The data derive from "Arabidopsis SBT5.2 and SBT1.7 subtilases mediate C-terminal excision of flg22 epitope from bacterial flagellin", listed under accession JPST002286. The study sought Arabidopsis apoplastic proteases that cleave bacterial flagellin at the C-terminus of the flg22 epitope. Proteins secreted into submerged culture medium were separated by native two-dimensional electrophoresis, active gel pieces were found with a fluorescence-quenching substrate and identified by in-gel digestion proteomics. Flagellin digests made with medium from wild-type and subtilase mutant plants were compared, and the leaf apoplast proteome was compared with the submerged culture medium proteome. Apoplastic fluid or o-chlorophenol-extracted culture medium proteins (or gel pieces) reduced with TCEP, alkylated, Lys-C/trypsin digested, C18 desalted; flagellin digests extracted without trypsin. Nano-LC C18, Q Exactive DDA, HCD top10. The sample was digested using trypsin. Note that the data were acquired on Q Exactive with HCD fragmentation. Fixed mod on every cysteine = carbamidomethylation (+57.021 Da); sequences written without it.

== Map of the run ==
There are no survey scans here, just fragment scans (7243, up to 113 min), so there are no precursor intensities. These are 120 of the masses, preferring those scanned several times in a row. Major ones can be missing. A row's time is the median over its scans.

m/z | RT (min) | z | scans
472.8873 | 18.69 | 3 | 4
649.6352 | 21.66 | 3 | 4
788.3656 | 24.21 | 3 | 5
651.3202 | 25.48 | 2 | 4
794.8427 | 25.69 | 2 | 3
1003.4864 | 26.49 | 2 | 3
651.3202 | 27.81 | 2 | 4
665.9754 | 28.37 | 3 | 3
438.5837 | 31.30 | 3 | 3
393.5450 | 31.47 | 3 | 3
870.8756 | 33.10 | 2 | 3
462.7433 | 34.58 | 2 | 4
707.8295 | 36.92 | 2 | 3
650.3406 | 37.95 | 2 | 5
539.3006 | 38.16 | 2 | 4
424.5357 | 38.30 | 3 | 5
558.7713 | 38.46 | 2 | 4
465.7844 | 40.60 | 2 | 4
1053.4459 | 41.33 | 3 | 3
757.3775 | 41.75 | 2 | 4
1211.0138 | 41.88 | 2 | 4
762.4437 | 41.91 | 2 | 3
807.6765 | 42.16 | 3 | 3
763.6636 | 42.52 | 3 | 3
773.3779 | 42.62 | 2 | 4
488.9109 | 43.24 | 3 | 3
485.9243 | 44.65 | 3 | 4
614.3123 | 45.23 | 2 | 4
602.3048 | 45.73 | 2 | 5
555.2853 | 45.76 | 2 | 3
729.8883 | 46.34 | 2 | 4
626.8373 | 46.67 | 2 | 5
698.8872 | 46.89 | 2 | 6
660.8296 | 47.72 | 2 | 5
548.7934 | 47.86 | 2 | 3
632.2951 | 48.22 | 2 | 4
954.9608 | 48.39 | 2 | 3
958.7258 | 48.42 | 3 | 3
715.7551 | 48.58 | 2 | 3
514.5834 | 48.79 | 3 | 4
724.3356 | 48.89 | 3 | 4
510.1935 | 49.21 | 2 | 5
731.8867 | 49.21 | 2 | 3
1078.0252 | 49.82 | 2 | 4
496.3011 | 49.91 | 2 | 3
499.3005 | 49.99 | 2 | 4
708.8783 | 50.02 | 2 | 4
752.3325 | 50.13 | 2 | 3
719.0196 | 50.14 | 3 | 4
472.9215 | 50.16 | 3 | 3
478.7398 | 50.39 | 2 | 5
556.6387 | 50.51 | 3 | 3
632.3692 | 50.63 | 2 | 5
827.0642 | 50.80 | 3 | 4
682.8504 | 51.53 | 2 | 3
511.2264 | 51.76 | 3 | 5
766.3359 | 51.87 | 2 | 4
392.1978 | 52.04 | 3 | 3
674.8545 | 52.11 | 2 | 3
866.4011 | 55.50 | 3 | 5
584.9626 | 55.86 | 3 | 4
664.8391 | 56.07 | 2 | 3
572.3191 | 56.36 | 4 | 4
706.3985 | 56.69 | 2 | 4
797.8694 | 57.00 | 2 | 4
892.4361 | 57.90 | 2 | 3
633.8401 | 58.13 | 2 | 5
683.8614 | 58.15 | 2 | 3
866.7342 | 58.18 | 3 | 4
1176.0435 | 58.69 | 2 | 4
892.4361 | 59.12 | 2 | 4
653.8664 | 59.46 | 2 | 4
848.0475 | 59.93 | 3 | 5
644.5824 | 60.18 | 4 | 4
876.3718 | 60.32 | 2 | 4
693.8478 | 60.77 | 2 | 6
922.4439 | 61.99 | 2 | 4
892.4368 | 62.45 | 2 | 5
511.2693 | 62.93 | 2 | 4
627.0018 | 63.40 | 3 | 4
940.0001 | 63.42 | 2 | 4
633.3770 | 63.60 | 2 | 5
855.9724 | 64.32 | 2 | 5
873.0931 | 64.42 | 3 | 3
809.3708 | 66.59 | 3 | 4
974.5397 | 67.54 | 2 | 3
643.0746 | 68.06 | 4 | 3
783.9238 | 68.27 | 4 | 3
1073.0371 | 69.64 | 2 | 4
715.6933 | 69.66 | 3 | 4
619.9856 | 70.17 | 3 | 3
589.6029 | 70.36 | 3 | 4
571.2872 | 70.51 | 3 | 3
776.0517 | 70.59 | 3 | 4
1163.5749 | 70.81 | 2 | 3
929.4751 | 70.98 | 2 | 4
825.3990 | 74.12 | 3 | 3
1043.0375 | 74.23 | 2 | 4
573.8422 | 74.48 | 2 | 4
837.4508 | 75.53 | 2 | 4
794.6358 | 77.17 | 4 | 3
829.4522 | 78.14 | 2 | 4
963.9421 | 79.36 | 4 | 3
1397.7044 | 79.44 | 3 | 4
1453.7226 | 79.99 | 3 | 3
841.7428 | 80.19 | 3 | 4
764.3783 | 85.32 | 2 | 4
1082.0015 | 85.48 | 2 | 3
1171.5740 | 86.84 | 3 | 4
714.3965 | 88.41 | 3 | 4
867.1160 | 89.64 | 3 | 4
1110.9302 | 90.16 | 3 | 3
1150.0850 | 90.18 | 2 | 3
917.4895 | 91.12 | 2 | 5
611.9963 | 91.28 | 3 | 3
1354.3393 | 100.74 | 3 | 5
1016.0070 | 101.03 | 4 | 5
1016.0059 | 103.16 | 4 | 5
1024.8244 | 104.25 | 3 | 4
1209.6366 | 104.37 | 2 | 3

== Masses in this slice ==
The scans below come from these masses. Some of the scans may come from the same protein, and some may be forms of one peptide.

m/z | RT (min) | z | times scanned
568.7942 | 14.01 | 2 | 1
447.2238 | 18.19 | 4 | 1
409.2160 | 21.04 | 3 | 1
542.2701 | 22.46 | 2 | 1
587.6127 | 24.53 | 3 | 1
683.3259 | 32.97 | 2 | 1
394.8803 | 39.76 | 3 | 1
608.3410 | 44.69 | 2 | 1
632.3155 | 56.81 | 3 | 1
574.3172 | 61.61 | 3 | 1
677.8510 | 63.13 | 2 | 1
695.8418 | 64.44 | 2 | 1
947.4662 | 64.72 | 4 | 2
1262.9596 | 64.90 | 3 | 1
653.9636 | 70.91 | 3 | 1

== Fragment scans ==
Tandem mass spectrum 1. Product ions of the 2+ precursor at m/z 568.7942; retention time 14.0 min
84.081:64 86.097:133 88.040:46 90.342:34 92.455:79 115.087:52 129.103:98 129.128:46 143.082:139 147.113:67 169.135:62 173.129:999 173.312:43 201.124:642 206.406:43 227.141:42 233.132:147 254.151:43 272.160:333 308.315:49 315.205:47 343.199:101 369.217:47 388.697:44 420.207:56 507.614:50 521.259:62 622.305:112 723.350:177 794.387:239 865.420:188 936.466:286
Peak annotations: y1+ = 147.113; y4+ = 420.207; y5+ = 521.259; y6+ = 622.305; y7+ = 723.350; y8+ = 794.387; y9+ = 865.420; y10+ = 936.466; b2+ = 201.124; b3+ = 272.160; b4+ = 343.199; y1-H2O+ = 129.103; y8-H2O++ = 388.697; b3-H2O+ = 254.151; a2+ = 173.129; a4+ = 315.205; AA-CO internal = 115.087; AA internal = 143.082; immonium K-NH3 = 84.081; immonium L/I = 86.097; immonium D = 88.040
Proposed sequence: SLAAATTTSADK - 0.99
From: Non-specific lipid-transfer protein 8 (LTP8, Q9ZPW9, Arabidopsis thaliana)

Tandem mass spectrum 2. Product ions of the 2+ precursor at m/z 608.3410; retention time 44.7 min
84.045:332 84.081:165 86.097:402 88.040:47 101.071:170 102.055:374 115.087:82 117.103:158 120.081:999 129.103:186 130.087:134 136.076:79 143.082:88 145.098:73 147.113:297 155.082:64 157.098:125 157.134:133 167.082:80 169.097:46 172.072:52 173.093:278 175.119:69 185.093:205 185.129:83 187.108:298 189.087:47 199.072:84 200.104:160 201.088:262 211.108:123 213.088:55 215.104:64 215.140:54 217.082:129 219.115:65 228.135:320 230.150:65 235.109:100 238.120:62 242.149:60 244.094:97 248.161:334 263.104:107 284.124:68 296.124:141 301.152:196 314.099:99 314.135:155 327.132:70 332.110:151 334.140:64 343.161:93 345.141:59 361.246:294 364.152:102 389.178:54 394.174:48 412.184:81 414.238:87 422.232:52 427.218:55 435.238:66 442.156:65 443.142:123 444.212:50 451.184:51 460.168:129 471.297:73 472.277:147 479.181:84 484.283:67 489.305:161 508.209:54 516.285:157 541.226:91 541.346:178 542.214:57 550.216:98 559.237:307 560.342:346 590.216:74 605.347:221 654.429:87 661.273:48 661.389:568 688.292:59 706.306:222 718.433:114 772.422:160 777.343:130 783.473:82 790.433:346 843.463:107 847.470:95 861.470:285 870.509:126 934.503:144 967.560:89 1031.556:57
Peak annotations: y1+ = 175.119; y3+ = 435.238; y5+ = 605.347; y6+ = 718.433; y7+ = 847.470; y8+ = 934.503; y9+ = 1031.556; y9++ = 516.285; b2+ = 185.129; y5-CH4SO+ = 541.346; y6-CH4SO+ = 654.429; y7-CH4SO+ = 783.473; y8-CH4SO+ = 870.509; y9-CH4SO+ = 967.560; y9-CH4SO++ = 484.283; a2+ = 157.134; immonium E-H2O = 84.045; immonium L/I = 86.097; immonium E = 102.055
Proposed sequence: IAPSELGILM[+15.9949]R - 0.90
From: Probable calcium-binding protein CML13 (CML13, Q94AZ4, Arabidopsis thaliana) (or a close relative)

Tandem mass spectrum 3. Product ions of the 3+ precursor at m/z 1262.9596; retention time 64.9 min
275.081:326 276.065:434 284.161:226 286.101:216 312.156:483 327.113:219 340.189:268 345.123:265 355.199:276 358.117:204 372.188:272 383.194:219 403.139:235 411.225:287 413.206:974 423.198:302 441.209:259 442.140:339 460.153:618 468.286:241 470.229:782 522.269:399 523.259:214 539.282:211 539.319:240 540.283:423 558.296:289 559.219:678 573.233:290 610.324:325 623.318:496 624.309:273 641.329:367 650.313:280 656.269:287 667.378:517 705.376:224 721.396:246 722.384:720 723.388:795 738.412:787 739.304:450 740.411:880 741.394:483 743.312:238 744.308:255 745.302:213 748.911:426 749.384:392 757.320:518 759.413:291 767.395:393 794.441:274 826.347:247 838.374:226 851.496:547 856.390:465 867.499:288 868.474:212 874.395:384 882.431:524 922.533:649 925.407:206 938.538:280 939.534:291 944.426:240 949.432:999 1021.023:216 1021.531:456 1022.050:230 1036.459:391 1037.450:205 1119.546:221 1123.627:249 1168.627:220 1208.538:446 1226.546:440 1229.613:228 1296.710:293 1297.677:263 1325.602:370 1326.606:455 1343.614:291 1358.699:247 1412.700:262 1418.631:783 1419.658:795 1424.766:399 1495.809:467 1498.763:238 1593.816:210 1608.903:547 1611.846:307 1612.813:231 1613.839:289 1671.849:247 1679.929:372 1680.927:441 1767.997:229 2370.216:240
Peak annotations: y9+ = 949.432; y10+ = 1036.459; y14+ = 1418.631; b4+ = 372.188; b6+ = 558.296; b13+ = 1296.710; b14+ = 1424.766; b15+ = 1495.809; b16+ = 1608.903; b17+ = 1679.929; b20++ = 1021.023; b5-H2O+ = 441.209; b6-H2O+ = 540.283; b7-H2O+ = 641.329; b9-H2O+ = 868.474; b23-H2O++ = 1119.546; b20++ 13C = 1021.531; b17+ 13C = 1680.927
Proposed sequence: SVANSVTVKPELAQALASNCGASLPVDASPTVDCTTVG - 0.90
From: Non-specific lipid-transfer protein 8 (LTP8, Q9ZPW9, Arabidopsis thaliana)

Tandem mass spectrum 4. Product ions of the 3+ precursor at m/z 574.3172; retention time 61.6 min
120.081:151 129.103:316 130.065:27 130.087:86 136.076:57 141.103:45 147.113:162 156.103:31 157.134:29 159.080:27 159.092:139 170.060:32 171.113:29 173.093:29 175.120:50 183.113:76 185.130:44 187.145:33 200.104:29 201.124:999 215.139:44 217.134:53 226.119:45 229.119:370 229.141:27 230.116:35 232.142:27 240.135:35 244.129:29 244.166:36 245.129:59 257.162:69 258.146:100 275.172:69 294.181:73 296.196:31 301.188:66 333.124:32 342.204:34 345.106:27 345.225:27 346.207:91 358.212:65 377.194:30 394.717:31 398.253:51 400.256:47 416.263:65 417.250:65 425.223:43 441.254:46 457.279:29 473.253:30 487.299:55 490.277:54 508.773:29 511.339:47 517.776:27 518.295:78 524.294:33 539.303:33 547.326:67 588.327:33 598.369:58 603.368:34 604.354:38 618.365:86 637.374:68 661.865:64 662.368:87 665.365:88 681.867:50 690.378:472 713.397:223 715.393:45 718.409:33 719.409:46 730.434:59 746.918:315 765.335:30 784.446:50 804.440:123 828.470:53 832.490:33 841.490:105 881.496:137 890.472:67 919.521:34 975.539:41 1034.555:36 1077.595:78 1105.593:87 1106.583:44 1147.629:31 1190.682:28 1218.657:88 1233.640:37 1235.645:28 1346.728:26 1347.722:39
Peak annotations: y1+ = 147.113; y2+ = 275.172; y3+ = 346.207; y4+ = 417.250; y5+ = 518.295; y6+ = 665.365; y8+ = 890.472; y11++ = 661.865; y12++ = 690.378; y13++ = 746.918; b2+ = 229.119; b3+ = 342.204; y1-H2O+ = 129.103; y1-NH3+ = 130.087; y2-H2O+ = 257.162; y2-NH3+ = 258.146; y12-NH3++ = 681.867; a2+ = 201.124; LG internal = 171.113; TA internal = 173.093; AQ internal = 200.104; PQ internal = 226.119; TAA internal = 244.129; GYR internal = 377.194; LGYR internal = 490.277; immonium F = 120.081; immonium Y = 136.076; y11++ 13C = 662.368
Proposed sequence: DLLGYRLPQFTAAQK - 0.99
From: Beta-glucosidase 21 (BGLU21, Q9C525, Arabidopsis thaliana)

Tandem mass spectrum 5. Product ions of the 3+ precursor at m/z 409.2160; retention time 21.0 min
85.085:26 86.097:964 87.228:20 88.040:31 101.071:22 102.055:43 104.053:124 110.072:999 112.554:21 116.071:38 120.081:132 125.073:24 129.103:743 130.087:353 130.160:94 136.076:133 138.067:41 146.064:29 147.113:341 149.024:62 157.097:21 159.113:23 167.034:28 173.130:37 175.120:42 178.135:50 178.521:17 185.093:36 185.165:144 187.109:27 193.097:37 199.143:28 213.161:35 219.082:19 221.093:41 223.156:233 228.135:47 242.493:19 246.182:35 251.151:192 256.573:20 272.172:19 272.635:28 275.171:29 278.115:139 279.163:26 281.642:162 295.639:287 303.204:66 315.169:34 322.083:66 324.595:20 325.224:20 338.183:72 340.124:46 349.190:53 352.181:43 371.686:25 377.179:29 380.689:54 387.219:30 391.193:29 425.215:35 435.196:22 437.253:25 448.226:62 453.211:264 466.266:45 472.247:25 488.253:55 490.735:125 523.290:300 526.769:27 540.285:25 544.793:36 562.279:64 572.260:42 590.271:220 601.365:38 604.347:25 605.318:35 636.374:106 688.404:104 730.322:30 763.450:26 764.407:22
Peak annotations: y1+ = 147.113; y2+ = 246.182; y3+ = 303.204; y4+ = 466.266; y5+ = 523.290; y6+ = 636.374; y7++ = 387.219; y9++ = 488.253; y10++ = 544.793; b2+ = 251.151; b3+ = 338.183; b4+ = 453.211; b5+ = 590.271; b5++ = 295.639; b6++ = 352.181; b7++ = 380.689; b9++ = 490.735; y1-H2O+ = 129.103; y1-NH3+ = 130.087; b4-H2O+ = 435.196; b5-H2O+ = 572.260; b7-H2O++ = 371.686; a2+ = 223.156; a4+ = 425.215; a5+ = 562.279; GV internal = 157.097; GY-CO internal = 193.097; GY internal = 221.093; GYG internal = 278.115; SDH internal = 340.124; immonium L/I = 86.097; immonium D = 88.040; immonium H = 110.072; immonium Y = 136.076
Proposed sequence: HISDHLGYGVK - 0.99
From: Probable UDP-arabinopyranose mutase 5 (RGP5, Q9FFD2, Arabidopsis thaliana)

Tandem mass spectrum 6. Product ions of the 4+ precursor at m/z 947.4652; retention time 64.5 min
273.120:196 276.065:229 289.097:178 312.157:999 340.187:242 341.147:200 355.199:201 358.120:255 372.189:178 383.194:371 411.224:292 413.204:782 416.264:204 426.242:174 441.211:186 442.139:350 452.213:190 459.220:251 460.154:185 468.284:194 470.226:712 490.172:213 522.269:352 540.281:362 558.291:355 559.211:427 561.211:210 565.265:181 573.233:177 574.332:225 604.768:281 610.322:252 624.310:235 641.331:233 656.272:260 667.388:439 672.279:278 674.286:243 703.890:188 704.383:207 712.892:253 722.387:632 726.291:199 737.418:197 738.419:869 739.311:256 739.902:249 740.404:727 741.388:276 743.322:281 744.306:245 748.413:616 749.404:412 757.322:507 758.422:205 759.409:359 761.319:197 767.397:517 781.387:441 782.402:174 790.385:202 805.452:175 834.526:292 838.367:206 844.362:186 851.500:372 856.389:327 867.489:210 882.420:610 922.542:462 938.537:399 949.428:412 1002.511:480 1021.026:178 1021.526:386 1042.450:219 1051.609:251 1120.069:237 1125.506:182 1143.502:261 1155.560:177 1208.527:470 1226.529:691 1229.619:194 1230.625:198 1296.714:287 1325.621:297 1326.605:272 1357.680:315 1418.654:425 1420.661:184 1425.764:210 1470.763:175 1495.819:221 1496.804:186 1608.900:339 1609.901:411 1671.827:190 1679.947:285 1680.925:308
Same neutral mass as scan 3, in a different charge state and at about the same time. Recurring here: that scan's b6+, b13+, b15+, b16+, b17+, b20++, y9+ and y14+.
Peak annotations: y9+ = 949.428; y14+ = 1418.654; b4+ = 372.189; b5+ = 459.220; b6+ = 558.291; b13+ = 1296.714; b14++ = 712.892; b15+ = 1495.819; b15++ = 748.413; b16+ = 1608.900; b17+ = 1679.947; b20++ = 1021.026; b5-H2O+ = 441.211; b6-H2O+ = 540.281; b7-H2O+ = 641.331; b8-H2O+ = 740.404; b8-NH3+ = 741.388; b14-H2O++ = 703.890; b14-NH3++ = 704.383; b15-NH3++ = 739.902; b23-NH3++ = 1120.069; ANS internal = 273.120; CGA internal = 289.097; PVD internal = 312.157; PEL internal = 340.187; KPE internal = 355.199; PVDA internal = 383.194; PELA internal = 411.224; PTVD internal = 413.204; KPEL internal = 468.284; PVDAS internal = 470.226; PTVDC internal = 573.233; PELAQA internal = 610.322; PTVDCT internal = 674.286; b20++ 13C = 1021.526; b16+ 13C = 1609.901
Proposed sequence: SVANSVTVKPELAQALASNCGASLPVDASPTVDCTTVG - 0.90
From: Non-specific lipid-transfer protein 8 (LTP8, Q9ZPW9, Arabidopsis thaliana)

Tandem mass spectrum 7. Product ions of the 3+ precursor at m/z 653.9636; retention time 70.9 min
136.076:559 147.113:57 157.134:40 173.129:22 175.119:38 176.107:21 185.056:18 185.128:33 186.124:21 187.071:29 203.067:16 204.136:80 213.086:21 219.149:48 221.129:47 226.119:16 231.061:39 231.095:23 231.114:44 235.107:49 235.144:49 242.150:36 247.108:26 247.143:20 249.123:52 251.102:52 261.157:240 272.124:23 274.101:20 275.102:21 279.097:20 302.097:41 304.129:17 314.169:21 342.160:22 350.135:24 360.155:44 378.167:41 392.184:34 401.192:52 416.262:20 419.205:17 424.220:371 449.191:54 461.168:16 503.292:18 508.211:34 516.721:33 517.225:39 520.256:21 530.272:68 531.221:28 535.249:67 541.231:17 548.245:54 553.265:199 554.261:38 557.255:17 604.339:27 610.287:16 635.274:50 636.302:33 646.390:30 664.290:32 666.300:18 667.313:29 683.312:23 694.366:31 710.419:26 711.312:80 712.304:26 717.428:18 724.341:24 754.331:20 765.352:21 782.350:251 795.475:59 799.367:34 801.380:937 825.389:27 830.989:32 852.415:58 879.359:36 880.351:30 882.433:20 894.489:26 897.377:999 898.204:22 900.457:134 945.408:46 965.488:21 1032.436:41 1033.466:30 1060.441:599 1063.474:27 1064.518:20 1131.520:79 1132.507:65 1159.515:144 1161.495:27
Peak annotations: y1+ = 147.113; y2+ = 204.136; y3+ = 261.157; y4+ = 424.220; y5+ = 553.265; y7+ = 801.380; y7++ = 401.192; y8+ = 900.457; b3+ = 419.205; b4+ = 548.245; b5+ = 711.312; b6+ = 782.350; b7+ = 897.377; b7++ = 449.191; b8+ = 1060.441; b9+ = 1159.515; y2-H2O+ = 186.124; y5-H2O+ = 535.249; y6-H2O+ = 636.302; y7-H2O++ = 392.184; y8-H2O+ = 882.433; b4-NH3+ = 531.221; b7-H2O+ = 879.359; b7-NH3+ = 880.351; a2+ = 235.107; a4+ = 520.256; a5+ = 683.312; a9+ = 1131.520; AD internal = 187.071; VF-CO internal = 219.149; FT-CO internal = 221.129; FT-H2O internal = 231.114; VF internal = 247.143; FT internal = 249.123; DY-CO internal = 251.102; DY internal = 279.097; YAD internal = 350.135; DYV internal = 378.167; FTEY internal = 541.231; immonium Y = 136.076
Proposed sequence: DFREYADYVFTEYGGK - 0.99
From: Beta-glucosidase 21 (BGLU21, Q9C525, Arabidopsis thaliana) (or a close relative)

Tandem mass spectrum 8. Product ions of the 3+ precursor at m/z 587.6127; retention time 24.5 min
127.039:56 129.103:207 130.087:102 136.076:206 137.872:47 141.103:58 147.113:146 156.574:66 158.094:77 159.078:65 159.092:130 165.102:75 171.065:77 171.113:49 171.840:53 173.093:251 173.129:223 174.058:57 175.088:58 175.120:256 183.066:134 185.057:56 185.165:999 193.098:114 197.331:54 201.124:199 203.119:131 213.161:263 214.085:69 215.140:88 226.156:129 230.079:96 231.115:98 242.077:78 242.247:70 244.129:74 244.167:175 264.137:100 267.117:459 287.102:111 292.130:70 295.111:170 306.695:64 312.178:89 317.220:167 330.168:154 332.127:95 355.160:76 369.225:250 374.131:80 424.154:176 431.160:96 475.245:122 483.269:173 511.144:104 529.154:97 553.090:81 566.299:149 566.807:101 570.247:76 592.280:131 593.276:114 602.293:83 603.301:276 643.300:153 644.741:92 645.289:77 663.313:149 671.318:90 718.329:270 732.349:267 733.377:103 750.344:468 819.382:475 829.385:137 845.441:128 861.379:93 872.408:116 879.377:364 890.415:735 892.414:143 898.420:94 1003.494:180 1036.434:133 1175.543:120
Peak annotations: y1+ = 175.120; y2+ = 312.178; y3+ = 475.245; y4+ = 603.301; y5+ = 718.329; y6+ = 819.382; y7+ = 890.415; y8+ = 1003.494; y10+ = 1175.543; y11++ = 645.289; b2+ = 213.161; b7+ = 643.300; y1-NH3+ = 158.094; y7-H2O+ = 872.408; a2+ = 185.165; NGD internal = 287.102; DGSN internal = 374.131; immonium Y = 136.076
Proposed sequence: IVDGSNGDIATDQYHR - 0.99
From: Beta-glucosidase 46 (BGLU46, O80690, Arabidopsis thaliana)
Probably co-isolated: M[+15.9949]FESACDGLK (2+, m/z 587.25): y1+ = 147.113; b2+ = 295.111; y3+ = 317.220; b3+ = 424.154; y5+ = 592.280; y6+ = 663.313; y7+ = 750.344

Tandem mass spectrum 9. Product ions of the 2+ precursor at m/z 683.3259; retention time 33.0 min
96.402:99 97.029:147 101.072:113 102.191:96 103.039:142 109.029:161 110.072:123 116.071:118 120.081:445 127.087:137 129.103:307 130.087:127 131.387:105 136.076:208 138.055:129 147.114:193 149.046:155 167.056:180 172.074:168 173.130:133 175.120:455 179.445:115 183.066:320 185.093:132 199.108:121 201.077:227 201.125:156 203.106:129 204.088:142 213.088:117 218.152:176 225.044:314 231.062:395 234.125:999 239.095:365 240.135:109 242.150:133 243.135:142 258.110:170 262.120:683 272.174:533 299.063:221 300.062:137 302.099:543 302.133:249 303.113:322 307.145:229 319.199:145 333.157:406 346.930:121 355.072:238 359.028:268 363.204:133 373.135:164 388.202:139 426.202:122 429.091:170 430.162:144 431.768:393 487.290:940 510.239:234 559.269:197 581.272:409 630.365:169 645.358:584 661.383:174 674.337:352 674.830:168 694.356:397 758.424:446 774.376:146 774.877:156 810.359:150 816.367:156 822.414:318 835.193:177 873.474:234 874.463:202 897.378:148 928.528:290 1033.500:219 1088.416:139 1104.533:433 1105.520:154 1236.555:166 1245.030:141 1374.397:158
Peak annotations: y1+ = 147.114; y2+ = 218.152; y3+ = 319.199; y5+ = 487.290; y7+ = 645.358; y9+ = 873.474; y10+ = 1033.500; y11+ = 1104.533; b2+ = 262.120; b3+ = 333.157; y1-H2O+ = 129.103; y1-NH3+ = 130.087; y2-NH3+ = 201.125; a2+ = 234.125; APA internal = 240.135; immonium F = 120.081
Proposed sequence: NFACDISAPATAK - 0.99
From: Probable beta-D-xylosidase 5 (BXL5, Q9LJN4, Arabidopsis thaliana)

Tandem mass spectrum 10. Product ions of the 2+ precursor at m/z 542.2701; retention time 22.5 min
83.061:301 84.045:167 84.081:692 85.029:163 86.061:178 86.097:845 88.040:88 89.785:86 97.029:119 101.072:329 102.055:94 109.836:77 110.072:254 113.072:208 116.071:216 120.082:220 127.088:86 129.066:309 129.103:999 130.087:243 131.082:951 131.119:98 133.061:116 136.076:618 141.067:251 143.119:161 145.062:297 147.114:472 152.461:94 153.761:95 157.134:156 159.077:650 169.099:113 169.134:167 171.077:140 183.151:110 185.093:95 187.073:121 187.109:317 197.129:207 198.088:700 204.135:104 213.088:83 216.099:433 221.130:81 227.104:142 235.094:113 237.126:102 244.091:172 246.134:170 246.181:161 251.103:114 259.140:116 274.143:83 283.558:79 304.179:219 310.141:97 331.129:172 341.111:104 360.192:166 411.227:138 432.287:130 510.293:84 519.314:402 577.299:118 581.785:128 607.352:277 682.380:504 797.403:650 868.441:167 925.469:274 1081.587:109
Peak annotations: y1+ = 147.114; y2+ = 246.181; y4+ = 432.287; y5+ = 519.314; y6+ = 682.380; y7+ = 797.403; y8+ = 868.441; y9+ = 925.469; b2+ = 159.077; b3+ = 216.099; y1-H2O+ = 129.103; y1-NH3+ = 130.087; b2-H2O+ = 141.067; b3-H2O+ = 198.088; a2+ = 131.082; GAD internal = 244.091; SSV internal = 274.143; SGAD internal = 331.129; immonium K-NH3 = 84.081; immonium D = 88.040; immonium Y = 136.076
Proposed sequence: ASGADYSSVVK - 0.99
From: Reactive Intermediate Deaminase A, chloroplastic (RIDA, Q94JQ4, Arabidopsis thaliana)

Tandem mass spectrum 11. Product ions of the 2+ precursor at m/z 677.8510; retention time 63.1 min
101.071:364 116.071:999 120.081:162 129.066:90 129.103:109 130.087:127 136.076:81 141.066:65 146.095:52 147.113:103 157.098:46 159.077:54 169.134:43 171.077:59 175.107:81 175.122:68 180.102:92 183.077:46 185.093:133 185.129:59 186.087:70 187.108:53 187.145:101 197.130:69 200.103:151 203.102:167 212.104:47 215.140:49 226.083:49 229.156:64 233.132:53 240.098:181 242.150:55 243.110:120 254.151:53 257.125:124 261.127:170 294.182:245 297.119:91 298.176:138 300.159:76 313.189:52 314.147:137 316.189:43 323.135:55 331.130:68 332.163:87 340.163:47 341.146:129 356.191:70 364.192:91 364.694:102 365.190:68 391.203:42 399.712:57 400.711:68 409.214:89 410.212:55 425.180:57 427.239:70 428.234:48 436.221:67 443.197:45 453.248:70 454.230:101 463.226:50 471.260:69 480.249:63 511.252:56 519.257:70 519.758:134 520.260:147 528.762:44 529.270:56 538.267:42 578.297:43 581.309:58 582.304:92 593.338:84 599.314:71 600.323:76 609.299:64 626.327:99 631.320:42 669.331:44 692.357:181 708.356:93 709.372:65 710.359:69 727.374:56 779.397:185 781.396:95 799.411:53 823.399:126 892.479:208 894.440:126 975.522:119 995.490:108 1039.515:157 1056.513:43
Peak annotations: y1+ = 147.113; y2+ = 294.182; y3+ = 409.214; y4+ = 480.249; y5+ = 593.338; y6+ = 708.356; y7+ = 779.397; y8+ = 892.479; y9+ = 1039.515; y9++ = 520.260; b2+ = 203.102; b3+ = 316.189; b4+ = 463.226; y1-H2O+ = 129.103; y1-NH3+ = 130.087; y3-H2O+ = 391.203; y9-CH4SO+ = 975.522; y9-H2O++ = 511.252; b2-H2O+ = 185.093; b3-H2O+ = 298.176; a2+ = 175.107; precursor-NH3++ = 669.331; M[+15.9949]LA internal = 332.163; immonium F = 120.081
Proposed sequence: TTIM[+15.9949]LADLADFK - 0.99
From: Reactive Intermediate Deaminase A, chloroplastic (RIDA, Q94JQ4, Arabidopsis thaliana)

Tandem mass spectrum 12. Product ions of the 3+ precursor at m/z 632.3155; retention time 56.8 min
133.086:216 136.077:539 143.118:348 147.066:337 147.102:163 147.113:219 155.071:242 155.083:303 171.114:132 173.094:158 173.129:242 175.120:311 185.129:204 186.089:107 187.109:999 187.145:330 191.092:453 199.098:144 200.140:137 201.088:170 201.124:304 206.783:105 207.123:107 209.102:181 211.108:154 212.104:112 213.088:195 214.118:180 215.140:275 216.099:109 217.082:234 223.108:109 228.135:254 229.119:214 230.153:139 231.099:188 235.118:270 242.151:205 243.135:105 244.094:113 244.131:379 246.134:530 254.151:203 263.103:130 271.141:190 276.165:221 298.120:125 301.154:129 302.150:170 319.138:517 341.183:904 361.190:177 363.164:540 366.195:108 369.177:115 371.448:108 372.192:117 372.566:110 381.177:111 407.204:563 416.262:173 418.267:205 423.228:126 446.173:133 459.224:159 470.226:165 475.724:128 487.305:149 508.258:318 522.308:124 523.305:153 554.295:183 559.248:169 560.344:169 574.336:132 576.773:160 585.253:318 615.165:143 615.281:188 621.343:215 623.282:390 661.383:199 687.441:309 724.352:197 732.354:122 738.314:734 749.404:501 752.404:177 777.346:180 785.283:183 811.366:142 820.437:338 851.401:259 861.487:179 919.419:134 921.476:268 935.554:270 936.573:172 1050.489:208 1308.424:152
Peak annotations: y1+ = 175.120; y2+ = 276.165; y3+ = 407.204; y5+ = 623.282; y6+ = 738.314; y7+ = 851.401; y10++ = 576.773; b2+ = 171.114; b3-H2O+ = 254.151; b6-H2O+ = 554.295; a2+ = 143.118
Proposed sequence: AVTVNSVAPGFIDTDMTR picked at isotope +1 - 0.85; none of these - 0.15
From: 3-oxoacyl-[acyl-carrier-protein] reductase (fabG, Q87YG7, Pseudomonas syringae)

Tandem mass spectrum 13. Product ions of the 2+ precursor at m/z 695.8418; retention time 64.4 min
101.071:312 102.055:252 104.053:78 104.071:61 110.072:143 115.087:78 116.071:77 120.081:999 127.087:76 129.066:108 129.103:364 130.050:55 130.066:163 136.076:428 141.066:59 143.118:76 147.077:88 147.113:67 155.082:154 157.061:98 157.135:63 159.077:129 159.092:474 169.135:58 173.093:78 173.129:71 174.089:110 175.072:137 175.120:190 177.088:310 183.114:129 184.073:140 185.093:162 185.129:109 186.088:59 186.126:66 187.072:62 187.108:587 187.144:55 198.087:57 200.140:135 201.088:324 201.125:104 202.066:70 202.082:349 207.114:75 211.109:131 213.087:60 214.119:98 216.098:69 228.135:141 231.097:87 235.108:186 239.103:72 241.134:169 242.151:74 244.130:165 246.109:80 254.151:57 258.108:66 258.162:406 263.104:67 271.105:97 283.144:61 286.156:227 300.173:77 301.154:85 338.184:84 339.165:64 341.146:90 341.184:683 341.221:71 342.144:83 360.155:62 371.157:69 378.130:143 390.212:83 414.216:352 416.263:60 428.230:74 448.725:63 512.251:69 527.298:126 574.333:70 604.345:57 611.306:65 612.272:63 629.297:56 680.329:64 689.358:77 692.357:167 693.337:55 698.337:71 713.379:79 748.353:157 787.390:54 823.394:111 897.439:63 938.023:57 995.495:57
Peak annotations: y2+ = 177.088; b2+ = 286.156; b3+ = 414.216; b4+ = 527.298; b5+ = 713.379; y2-H2O+ = 159.077; y3-H2O+ = 246.109; y4-H2O+ = 360.155; b7-NH3+ = 897.439; a2+ = 258.162; immonium Q = 101.071; immonium W = 159.092
Proposed sequence: WVQLWNSVNSSA - 0.90
From: Probable UDP-arabinopyranose mutase 5 (RGP5, Q9FFD2, Arabidopsis thaliana)

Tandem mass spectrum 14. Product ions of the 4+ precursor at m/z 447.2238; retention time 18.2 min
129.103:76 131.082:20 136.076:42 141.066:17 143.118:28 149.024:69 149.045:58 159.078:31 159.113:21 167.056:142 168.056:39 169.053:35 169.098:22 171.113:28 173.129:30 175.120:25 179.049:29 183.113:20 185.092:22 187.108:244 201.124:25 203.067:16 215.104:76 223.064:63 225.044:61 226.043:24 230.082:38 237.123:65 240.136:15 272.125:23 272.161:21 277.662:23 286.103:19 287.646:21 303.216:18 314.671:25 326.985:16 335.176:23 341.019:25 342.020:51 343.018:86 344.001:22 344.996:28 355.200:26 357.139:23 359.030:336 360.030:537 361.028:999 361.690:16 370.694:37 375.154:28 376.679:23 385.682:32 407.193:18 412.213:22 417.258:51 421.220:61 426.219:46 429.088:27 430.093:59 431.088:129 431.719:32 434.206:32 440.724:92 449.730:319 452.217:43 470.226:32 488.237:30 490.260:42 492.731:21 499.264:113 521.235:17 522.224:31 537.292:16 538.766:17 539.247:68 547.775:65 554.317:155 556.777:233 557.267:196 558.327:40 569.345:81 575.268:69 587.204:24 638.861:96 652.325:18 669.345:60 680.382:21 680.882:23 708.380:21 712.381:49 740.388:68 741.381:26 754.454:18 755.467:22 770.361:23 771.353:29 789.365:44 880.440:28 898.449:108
Peak annotations: y2+ = 303.216; y3+ = 417.258; y4+ = 554.317; y4++ = 277.662; y5+ = 669.345; y5++ = 335.176; y6+ = 740.388; y6++ = 370.694; y7++ = 421.220; y8+ = 898.449; y8++ = 449.730; y9++ = 499.264; y10++ = 556.777; b2+ = 171.113; b3+ = 272.161; b5+ = 488.237; b6+ = 575.268; b8+ = 789.365; y1-H2O+ = 129.103; y4-NH3+ = 537.292; y5-NH3+ = 652.325; y6-H2O++ = 361.690; y7-H2O++ = 412.213; y8-H2O+ = 880.440; y8-H2O++ = 440.724; y9-H2O++ = 490.260; y10-H2O++ = 547.775; b4-H2O+ = 355.200; b5-H2O+ = 470.226; b8-H2O+ = 771.353; a2+ = 143.118; DVG internal = 272.125; GTTD internal = 375.154
Proposed sequence: LGTTDSVDVGTADHNRK - 0.99
From: Beta-glucosidase 21 (BGLU21, Q9C525, Arabidopsis thaliana)

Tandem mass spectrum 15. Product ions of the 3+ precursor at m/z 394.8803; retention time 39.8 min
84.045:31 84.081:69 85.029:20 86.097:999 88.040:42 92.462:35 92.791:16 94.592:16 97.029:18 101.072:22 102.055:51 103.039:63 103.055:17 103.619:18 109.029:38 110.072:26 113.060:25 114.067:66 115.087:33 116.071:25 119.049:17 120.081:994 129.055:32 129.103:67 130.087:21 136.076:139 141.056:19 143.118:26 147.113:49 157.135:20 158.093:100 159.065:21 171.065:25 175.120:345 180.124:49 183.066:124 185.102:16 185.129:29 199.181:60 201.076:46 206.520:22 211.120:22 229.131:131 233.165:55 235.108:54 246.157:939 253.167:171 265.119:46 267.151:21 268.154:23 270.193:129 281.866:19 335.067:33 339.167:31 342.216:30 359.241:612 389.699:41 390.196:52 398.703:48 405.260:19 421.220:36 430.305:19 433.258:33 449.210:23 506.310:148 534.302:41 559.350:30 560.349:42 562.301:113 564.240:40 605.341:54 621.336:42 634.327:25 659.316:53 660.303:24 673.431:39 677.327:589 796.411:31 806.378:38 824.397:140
Peak annotations: y1+ = 175.120; y2+ = 246.157; y3+ = 359.241; y3++ = 180.124; y4+ = 506.310; y5+ = 621.336; b2+ = 270.193; b3+ = 433.258; b4+ = 562.301; b5+ = 677.327; b5++ = 339.167; b6+ = 824.397; y1-NH3+ = 158.093; y2-NH3+ = 229.131; y3-NH3+ = 342.216; b2-NH3+ = 253.167; b5-H2O+ = 659.316; b5-NH3+ = 660.303; a3+ = 405.260; a4+ = 534.302; IA-CO internal = 157.135; IA internal = 185.129; RYED internal = 564.240; immonium E-H2O = 84.045; immonium L/I = 86.097; immonium D = 88.040; immonium E = 102.055; immonium F = 120.081; immonium Y = 136.076
Proposed sequence: IRYEDFIAR - 0.99
From: Probable calcium-binding protein CML13 (CML13, Q94AZ4, Arabidopsis thaliana) (or a close relative)

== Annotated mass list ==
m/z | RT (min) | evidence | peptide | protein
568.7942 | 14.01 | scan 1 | SLAAATTTSADK | LTP8
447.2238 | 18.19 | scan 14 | LGTTDSVDVGTADHNRK | BGLU21
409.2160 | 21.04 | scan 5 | HISDHLGYGVK | RGP5
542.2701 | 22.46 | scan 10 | ASGADYSSVVK | RIDA
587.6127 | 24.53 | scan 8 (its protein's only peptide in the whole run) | IVDGSNGDIATDQYHR | BGLU46 (rests on one peptide)
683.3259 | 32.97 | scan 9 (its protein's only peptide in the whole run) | NFACDISAPATAK | BXL5 (rests on one peptide)
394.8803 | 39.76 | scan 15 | IRYEDFIAR | CML13 (or a close relative)
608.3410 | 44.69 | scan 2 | IAPSELGILM[+15.9949]R | CML13 (or a close relative)
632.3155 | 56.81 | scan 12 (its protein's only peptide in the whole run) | AVTVNSVAPGFIDTDMTR picked at isotope +1 | fabG (rests on one peptide)
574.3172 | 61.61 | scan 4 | DLLGYRLPQFTAAQK | BGLU21
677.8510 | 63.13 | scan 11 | TTIM[+15.9949]LADLADFK | RIDA
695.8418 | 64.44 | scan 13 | WVQLWNSVNSSA | RGP5
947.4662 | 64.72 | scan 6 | SVANSVTVKPELAQALASNCGASLPVDASPTVDCTTVG | LTP8
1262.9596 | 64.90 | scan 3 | SVANSVTVKPELAQALASNCGASLPVDASPTVDCTTVG | LTP8
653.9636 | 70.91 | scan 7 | DFREYADYVFTEYGGK | BGLU21 (or a close relative)

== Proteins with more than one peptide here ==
- Scans 1, 3 and 6: 2 peptides of Non-specific lipid-transfer protein 8 (LTP8, Q9ZPW9, Arabidopsis thaliana). These scans cover residues 59-70 and 79-116 of its 116 residues.
- Scans 2 and 15: 2 peptides of Probable calcium-binding protein CML13 (CML13, Q94AZ4, Arabidopsis thaliana). These scans cover residues 29-39 and 136-144 of its 148 residues. Each could also come from a close relative.
- Scans 4, 7 and 14: 3 peptides of Beta-glucosidase 21 (BGLU21, Q9C525, Arabidopsis thaliana). These scans cover residues 180-195, 317-331 and 425-441 of its 524 residues. 1 of the peptides could also come from a close relative.
- Scans 5 and 13: 2 peptides of Probable UDP-arabinopyranose mutase 5 (RGP5, Q9FFD2, Arabidopsis thaliana). These scans cover residues 248-258 and 337-348 of its 348 residues.
- Scans 10 and 11: 2 peptides of Reactive Intermediate Deaminase A, chloroplastic (RIDA, Q94JQ4, Arabidopsis thaliana). These scans cover residues 126-148 of its 187 residues.